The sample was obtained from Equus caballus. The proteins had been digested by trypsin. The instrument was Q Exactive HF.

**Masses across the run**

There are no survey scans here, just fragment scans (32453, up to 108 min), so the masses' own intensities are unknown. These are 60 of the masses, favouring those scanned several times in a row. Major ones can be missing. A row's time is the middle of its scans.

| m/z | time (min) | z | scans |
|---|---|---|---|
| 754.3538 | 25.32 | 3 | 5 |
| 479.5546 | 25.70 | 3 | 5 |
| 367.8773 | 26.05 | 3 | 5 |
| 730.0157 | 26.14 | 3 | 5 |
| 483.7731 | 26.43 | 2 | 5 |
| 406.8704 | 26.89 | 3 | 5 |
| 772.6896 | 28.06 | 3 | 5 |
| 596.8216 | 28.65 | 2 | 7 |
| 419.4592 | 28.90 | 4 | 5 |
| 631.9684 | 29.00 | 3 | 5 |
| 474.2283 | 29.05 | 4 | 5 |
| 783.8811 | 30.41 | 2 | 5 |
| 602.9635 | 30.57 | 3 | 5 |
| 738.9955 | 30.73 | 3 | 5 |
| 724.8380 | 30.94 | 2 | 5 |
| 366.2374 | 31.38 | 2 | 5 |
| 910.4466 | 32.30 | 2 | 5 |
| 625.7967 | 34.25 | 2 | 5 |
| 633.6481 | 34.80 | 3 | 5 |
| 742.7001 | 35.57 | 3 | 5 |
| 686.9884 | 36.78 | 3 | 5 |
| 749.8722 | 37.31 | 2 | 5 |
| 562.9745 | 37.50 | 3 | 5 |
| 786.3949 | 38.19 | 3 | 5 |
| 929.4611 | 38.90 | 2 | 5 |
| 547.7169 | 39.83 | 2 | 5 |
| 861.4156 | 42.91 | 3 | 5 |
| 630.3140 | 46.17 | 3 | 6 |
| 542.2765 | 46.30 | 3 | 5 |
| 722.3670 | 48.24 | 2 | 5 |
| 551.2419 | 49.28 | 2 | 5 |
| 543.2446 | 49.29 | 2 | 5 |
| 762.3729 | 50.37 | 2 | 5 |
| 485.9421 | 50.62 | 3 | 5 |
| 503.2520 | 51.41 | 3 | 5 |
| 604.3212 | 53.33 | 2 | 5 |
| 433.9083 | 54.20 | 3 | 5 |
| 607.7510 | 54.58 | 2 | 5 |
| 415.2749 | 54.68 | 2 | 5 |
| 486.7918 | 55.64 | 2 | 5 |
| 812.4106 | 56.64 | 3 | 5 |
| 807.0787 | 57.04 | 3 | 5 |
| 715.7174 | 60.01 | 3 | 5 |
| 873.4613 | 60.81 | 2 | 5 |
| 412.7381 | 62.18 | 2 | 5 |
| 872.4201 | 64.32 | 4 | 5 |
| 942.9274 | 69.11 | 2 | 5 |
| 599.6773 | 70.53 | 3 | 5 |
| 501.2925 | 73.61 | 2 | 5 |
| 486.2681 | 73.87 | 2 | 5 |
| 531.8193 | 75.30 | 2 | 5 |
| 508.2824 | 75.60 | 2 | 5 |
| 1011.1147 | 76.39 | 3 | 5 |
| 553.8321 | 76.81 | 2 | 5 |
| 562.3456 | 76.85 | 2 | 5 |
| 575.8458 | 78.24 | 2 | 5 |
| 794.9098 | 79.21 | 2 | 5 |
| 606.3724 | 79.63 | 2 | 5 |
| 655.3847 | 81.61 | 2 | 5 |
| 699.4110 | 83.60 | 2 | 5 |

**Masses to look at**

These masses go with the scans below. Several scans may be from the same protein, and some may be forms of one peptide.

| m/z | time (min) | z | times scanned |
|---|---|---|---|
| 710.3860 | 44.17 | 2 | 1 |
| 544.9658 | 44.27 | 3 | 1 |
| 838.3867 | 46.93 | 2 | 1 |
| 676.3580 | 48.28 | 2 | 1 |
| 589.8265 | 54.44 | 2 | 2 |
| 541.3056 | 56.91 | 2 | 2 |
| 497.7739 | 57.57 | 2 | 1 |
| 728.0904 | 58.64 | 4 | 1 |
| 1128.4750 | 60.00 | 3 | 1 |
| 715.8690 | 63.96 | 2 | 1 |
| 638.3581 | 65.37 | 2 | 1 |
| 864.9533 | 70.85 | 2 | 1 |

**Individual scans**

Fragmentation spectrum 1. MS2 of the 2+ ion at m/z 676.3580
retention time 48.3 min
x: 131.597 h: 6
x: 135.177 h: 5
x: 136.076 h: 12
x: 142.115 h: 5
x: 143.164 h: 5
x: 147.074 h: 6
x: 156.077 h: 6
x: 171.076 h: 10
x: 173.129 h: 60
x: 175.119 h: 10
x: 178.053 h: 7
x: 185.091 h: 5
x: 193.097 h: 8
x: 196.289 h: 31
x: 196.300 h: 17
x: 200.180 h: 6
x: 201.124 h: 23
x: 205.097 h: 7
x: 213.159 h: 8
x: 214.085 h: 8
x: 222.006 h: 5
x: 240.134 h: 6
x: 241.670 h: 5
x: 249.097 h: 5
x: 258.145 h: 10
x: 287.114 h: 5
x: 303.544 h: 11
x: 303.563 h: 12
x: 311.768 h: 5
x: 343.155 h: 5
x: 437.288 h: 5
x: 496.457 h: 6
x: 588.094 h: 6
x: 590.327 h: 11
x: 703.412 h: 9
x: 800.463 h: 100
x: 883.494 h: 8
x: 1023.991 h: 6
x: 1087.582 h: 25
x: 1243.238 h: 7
What each peak is:
- 175.119: y1+ +R
- 590.327: y5+
- 703.412: y6+ +L
- 800.463: y7+ +P
- 201.124: b2+ +TV
- 258.145: b3+ +G
- 240.134: b3-H2O+
- 173.129: a2+
- 205.097: internal GF
Peptide call: TVGFM(+15.99)PLSTQVR
Reliability: 0.99

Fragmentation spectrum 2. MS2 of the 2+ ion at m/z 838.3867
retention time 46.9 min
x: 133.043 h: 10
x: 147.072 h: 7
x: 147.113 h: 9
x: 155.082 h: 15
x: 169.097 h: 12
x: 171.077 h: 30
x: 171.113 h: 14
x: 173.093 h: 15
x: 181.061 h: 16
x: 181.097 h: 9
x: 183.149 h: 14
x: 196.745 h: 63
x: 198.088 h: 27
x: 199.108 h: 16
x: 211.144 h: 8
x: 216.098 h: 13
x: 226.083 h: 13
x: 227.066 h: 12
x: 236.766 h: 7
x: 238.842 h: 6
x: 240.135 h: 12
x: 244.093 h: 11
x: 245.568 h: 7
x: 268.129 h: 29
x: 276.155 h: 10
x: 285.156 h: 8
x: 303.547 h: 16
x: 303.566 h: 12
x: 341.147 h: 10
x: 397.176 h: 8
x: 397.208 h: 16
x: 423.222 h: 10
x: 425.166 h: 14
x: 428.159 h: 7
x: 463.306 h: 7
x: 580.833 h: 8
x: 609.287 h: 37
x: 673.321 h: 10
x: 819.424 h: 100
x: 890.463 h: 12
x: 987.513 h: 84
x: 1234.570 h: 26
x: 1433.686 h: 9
What each peak is:
- 147.113: y1+ +K
- 276.155: y2+ +E
- 423.222: y3+ +F
- 609.287: y5+ +GE
- 819.424: y7+ +PI
- 890.463: y8+ +A
- 987.513: y9+ +P
- 1234.570: y11+ +SC(+57.02)
- 244.093: b2+ +QD
- 341.147: b3+ +P
- 226.083: b2-H2O+
- 227.066: b2-NH3+
- 425.166: b4-NH3+
- 216.098: a2+
- 169.097: internal PA
- 171.113: internal IG
- 181.097: internal PT-H2O
- 183.149: internal PI-CO
- 199.108: internal PT
- 211.144: internal PI
- 397.208: internal PIGE
- 673.321: internal PIGEFE
- 133.043: imm. C(cam)
Peptide call: QDPTSC(+57.02)PAPIGEFEK
Reliability: 0.99

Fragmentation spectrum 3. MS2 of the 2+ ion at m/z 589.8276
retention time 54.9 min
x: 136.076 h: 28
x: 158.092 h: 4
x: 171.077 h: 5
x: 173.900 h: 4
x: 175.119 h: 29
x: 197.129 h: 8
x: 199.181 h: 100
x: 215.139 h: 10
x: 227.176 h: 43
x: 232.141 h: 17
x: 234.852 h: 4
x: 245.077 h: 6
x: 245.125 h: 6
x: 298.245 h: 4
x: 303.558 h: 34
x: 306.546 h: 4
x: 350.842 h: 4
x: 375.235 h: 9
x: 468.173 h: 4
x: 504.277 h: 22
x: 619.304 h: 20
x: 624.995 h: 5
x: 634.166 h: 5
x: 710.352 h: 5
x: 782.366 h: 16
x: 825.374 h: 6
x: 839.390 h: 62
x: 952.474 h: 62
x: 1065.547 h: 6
What each peak is:
- 175.119: y1+ +R
- 375.235: y3+ +IS
- 504.277: y4+ +E
- 619.304: y5+ +N(+0.98)
- 782.366: y6+ +Y
- 839.390: y7+ +G
- 952.474: y8+ +L
- 1065.547: y9+ +L
- 227.176: b2+ +LL
- 158.092: y1-NH3+
- 245.125: y2-NH3+
- 199.181: a2+
- 245.077: internal N(+0.98)E
- 136.076: imm. Y
Peptide call: LLLGYN(+0.98)EISR
Reliability: 0.99

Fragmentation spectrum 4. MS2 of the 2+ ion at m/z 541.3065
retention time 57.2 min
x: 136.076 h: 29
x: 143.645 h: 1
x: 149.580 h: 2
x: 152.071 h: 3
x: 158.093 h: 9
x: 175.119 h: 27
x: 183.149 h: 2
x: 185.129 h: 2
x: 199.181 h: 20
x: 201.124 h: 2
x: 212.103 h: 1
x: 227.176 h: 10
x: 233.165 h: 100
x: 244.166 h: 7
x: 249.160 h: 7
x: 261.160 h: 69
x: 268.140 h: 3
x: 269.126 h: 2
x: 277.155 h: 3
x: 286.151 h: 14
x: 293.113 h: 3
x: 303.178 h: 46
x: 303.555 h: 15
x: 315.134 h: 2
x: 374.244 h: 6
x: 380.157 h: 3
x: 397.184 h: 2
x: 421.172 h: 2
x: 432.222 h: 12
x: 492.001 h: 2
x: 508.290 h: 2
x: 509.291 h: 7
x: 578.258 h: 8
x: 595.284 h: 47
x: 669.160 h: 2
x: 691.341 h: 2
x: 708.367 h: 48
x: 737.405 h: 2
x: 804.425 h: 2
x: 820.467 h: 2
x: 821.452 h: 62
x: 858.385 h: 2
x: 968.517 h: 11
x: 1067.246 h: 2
What each peak is:
- 175.119: y1+ +R
- 303.178: y2+ +Q
- 432.222: y3+ +E
- 595.284: y4+ +Y
- 708.367: y5+ +I
- 821.452: y6+ +L
- 968.517: y7+ +F
- 261.160: b2+ +LF
- 374.244: b3+ +L
- 158.093: y1-NH3+
- 286.151: y2-NH3+
- 578.258: y4-NH3+
- 691.341: y5-NH3+
- 804.425: y6-NH3+
- 233.165: a2+
- 199.181: internal LI-CO
- 227.176: internal LI
- 249.160: internal IY-CO
- 277.155: internal IY
- 293.113: internal YE
- 421.172: internal YEQ
- 136.076: imm. Y
Peptide call: LFLIYEQR
Reliability: 0.99

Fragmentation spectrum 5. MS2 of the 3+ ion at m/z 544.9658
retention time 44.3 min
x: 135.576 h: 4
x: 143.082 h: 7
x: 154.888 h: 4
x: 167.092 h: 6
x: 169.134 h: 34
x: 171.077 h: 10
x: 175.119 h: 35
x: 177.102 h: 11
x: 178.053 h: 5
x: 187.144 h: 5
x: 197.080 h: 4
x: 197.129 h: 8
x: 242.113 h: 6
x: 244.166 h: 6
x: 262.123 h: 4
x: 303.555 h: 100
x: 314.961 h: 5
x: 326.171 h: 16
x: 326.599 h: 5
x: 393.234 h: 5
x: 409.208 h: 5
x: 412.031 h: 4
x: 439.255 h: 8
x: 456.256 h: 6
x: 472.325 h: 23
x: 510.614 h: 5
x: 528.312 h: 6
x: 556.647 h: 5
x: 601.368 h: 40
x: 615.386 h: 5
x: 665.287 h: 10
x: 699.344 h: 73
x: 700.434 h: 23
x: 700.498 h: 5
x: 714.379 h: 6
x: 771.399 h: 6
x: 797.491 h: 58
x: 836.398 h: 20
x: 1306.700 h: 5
What each peak is:
- 175.119: y1+ +R
- 472.325: y4+ +LLA
- 601.368: y5+ +E
- 700.434: y6+ +V
- 797.491: y7+ +P
- 456.256: b3+ +(+57.02)-RLE
- 699.344: b6+ +AGD
- 836.398: b7+ +H
- 169.134: internal PV-CO
- 197.129: internal PV
- 326.171: internal PVE
- 439.255: internal PVEL
Peptide call: (+57.02)-RLEAGDHPVELLAR
Reliability: 0.65
Lower-ranked matches: RLE(+57.02)AGDHPVELLAR (0.05)
Positional isomers that this scan does not fully resolve.

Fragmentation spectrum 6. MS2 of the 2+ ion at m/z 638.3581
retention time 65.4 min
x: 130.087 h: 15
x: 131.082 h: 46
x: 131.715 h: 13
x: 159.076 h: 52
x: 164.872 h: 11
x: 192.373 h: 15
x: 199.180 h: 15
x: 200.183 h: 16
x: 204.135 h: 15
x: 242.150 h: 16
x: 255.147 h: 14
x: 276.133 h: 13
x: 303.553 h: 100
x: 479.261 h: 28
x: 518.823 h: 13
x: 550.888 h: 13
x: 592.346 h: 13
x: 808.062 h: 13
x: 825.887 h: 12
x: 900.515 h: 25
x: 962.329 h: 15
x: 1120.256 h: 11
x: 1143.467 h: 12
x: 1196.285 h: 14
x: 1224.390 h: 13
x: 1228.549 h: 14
What each peak is:
- 204.135: y2+ +GK
- 479.261: y4+ +FQ
- 592.346: y5+ +L
- 159.076: b2+ +SA
- 130.087: y1-NH3+
- 131.082: a2+
Peptide call: SAGNILQLFQGK
Reliability: 0.85

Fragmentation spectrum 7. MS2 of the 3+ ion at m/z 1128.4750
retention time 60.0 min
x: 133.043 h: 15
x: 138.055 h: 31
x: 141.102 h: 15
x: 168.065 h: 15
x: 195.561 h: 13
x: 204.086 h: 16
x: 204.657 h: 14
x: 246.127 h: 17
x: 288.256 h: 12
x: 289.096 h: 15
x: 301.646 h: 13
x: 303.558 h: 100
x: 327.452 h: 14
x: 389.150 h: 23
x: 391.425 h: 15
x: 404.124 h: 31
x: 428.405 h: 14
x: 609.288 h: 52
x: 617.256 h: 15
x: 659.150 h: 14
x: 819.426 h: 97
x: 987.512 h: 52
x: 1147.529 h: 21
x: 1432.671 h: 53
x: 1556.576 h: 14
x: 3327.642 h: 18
Relative to scan 2, this peptide measures about 1707.64 Da heavier. Shared peaks include that scan's y5+, y7+ and y9+.
What each peak is:
- 609.288: y5+
- 819.426: y7+ +PI
- 987.512: y9+ +PA
- 1147.529: y10+ +C(+57.02)
- 1432.671: y13+ +PTS
- 389.150: b3+ +VC(+57.02)E
- 617.256: b5+ +LD
- 289.096: internal C(+57.02)Q
- 404.124: internal C(+57.02)QD
- 133.043: imm. C(cam)
Peptide call: VC(+57.02)ELDENNSPMC(+57.02)VC(+57.02)QDPTSC(+57.02)PAPIGEFEK
Reliability: 0.90

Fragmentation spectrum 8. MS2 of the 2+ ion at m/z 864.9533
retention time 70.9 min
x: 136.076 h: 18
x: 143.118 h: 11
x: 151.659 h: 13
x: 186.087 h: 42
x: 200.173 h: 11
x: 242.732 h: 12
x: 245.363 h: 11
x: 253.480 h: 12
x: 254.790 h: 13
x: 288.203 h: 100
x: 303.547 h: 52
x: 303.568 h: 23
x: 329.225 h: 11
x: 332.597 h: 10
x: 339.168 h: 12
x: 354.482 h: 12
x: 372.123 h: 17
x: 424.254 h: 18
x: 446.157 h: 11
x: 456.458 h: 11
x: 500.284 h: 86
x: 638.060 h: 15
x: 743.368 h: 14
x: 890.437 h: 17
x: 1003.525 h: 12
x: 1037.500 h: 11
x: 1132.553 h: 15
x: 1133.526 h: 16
What each peak is:
- 288.203: y2+ +LR
- 500.284: y4+ +PD
- 743.368: y6+ +QD
- 890.437: y7+ +F
- 1003.525: y8+ +L
- 186.087: b2+ +GQ
- 339.168: b4-NH3+
Peptide call: GQLGLQELFQDPDLR
Reliability: 0.99

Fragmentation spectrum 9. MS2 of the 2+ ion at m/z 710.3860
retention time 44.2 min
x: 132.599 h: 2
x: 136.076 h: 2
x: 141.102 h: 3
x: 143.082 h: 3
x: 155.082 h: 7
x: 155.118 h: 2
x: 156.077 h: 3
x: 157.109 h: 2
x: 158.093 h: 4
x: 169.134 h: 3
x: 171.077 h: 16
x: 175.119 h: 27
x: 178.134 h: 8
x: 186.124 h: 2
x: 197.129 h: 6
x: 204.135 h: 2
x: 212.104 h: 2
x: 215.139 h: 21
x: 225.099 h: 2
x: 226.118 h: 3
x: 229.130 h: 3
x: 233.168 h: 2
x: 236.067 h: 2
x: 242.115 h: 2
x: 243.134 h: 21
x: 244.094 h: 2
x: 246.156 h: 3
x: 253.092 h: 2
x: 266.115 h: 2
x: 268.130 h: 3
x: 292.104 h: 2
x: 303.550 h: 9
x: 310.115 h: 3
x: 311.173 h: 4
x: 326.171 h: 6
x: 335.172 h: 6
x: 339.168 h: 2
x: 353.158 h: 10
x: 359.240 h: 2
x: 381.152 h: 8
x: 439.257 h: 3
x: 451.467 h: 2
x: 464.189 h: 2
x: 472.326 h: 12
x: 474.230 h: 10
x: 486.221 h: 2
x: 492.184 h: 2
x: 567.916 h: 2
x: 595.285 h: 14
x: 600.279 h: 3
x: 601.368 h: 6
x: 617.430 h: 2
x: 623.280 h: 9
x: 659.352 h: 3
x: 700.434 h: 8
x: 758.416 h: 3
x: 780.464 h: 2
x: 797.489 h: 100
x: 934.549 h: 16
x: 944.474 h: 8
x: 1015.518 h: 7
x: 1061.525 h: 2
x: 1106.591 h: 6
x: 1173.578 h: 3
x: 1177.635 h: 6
What each peak is:
- 175.119: y1+ +R
- 246.156: y2+ +A
- 359.240: y3+ +L
- 472.326: y4+ +L
- 601.368: y5+ +E
- 700.434: y6+ +V
- 797.489: y7+ +P
- 934.549: y8+ +H
- 1106.591: y10+ +GD
- 1177.635: y11+ +A
- 243.134: b2+ +LE
- 486.221: b5+ +AGD
- 623.280: b6+ +H
- 1061.525: b10+
- 157.109: y1-H2O+
- 158.093: y1-NH3+
- 229.130: y2-NH3+
- 780.464: y7-NH3+
- 215.139: a2+
- 595.285: a6+
- 169.134: internal PV-CO
- 197.129: internal PV
- 225.099: internal DH-CO
- 244.094: internal AGD
- 253.092: internal DH
- 310.115: internal GDH
- 326.171: internal PVE
- 381.152: internal AGDH
- 439.257: internal PVEL
Peptide call: LEAGDHPVELLAR
Reliability: 0.99

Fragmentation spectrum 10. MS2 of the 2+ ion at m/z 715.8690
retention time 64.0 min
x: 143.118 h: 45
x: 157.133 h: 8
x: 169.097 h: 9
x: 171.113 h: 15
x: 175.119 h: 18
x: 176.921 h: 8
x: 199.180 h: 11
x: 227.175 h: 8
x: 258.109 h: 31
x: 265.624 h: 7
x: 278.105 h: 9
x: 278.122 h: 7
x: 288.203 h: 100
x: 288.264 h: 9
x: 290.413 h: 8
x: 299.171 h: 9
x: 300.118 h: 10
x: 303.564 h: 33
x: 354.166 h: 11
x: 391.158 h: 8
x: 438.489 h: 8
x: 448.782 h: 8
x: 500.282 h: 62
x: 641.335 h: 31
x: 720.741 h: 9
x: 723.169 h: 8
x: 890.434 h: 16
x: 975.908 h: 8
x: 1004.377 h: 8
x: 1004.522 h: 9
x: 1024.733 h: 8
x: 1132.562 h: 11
Compared with scan 8, this peptide measures about 298.17 Da lighter. Recurring here: scan 8's y2+, y4+ and y7+.
What each peak is:
- 175.119: y1+ +R
- 288.203: y2+ +L
- 500.282: y4+ +PD
- 890.434: y7+ +FQD
- 1132.562: y9+ +EL
- 171.113: b2+ +GL
- 299.171: b3+ +Q
- 143.118: a2+
- 258.109: internal QE
- 391.158: internal FQD
Peptide call: GLQELFQDPDLR
Reliability: 0.99

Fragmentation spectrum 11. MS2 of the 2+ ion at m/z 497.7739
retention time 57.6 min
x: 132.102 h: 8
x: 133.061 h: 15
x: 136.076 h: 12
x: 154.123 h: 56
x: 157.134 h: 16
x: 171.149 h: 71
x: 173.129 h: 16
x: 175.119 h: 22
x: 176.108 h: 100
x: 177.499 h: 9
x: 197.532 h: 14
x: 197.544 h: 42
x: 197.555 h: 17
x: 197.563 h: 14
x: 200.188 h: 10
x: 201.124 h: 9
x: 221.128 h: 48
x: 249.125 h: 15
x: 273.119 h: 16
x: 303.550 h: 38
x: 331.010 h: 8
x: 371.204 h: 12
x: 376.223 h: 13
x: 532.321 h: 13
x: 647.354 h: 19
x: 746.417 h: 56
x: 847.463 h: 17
What each peak is:
- 132.102: y1+ +L
- 376.223: y3+ +PF
- 532.321: y4+ +R
- 647.354: y5+ +D
- 746.417: y6+ +V
- 847.463: y7+ +T
- 249.125: b2+ +FT
- 221.128: a2+
- 371.204: internal VDR
Peptide call: FTVDRPFL
Reliability: 0.99

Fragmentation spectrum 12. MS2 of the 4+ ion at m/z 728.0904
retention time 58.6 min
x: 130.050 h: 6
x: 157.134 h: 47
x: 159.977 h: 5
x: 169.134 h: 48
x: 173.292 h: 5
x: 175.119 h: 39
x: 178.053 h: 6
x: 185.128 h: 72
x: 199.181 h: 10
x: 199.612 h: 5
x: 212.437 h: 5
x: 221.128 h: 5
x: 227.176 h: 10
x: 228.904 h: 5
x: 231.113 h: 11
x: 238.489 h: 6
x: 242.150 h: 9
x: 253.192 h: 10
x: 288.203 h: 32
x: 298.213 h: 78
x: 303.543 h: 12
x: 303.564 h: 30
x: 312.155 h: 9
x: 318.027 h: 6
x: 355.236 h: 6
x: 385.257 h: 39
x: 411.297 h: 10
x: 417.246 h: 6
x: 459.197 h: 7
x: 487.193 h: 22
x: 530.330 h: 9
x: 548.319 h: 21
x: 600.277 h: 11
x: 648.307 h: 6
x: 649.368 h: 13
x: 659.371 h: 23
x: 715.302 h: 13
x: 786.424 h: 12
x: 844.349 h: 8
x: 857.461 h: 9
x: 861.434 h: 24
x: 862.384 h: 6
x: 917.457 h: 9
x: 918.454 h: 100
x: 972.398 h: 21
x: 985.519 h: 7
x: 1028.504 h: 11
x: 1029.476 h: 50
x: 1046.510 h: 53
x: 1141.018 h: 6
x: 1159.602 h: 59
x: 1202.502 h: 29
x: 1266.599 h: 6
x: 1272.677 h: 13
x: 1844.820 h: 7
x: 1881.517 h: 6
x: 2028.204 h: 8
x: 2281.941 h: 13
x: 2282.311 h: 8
What each peak is:
- 175.119: y1+ +R
- 288.203: y2+ +L
- 385.257: y3+ +P
- 548.319: y4+ +Y
- 649.368: y5+ +T
- 786.424: y6+ +H
- 857.461: y7+ +A
- 985.519: y8+ +Q
- 487.193: b4+
- 600.277: b5+ +L
- 715.302: b6+ +D
- 844.349: b7+ +E
- 972.398: b8+ +Q
- 1202.502: b10-H2O+
- 459.197: a4+
- 312.155: internal PVD
Peptide call: DSFHLDEQFTVPVDM(+15.99)M(+15.99)QAHTYPLR
Reliability: 0.99

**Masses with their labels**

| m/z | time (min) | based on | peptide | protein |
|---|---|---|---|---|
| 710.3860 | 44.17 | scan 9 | LEAGDHPVELLAR | SPARC |
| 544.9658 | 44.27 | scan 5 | (+57.02)-RLEAGDHPVELLAR (uncertain) | SPARC, if the peptide is right |
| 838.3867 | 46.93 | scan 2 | QDPTSC(+57.02)PAPIGEFEK | SPARC |
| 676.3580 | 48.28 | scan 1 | TVGFM(+15.99)PLSTQVR | SERPIND1 |
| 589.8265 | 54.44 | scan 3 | LLLGYN(+0.98)EISR | OMD |
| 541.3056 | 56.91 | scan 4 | LFLIYEQR | SERPIND1 |
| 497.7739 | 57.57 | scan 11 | FTVDRPFL | SERPIND1 |
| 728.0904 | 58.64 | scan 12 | DSFHLDEQFTVPVDM(+15.99)M(+15.99)QAHTYPLR | SERPINF2 |
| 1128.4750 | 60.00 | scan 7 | VC(+57.02)ELDENNSPMC(+57.02)VC(+57.02)QDPTSC(+57.02)PAPIGEFEK | SPARC |
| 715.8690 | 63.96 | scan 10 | GLQELFQDPDLR | SERPINF2 |
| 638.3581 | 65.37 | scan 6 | SAGNILQLFQGK | SERPIND1 |
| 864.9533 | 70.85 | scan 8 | GQLGLQELFQDPDLR | SERPINF2 |

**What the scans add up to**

- Scans 1, 4, 6 and 11: 4 peptides of Serpin family D member 1 (SERPIND1, F7BM31). These scans cover residues 106-117 and 454-480 of its 496 residues.
- Scans 2, 7 and 9: 3 peptides of SPARC (SPARC, F7APH4). These scans cover residues 165-193 and 289-301 of its 386 residues. Scan 5 may belong here too.
- Scans 8, 10 and 12: 3 peptides of Serpin family F member 2 (SERPINF2, A0A9L0TER8). These scans cover residues 317-340 and 416-430 of its 555 residues.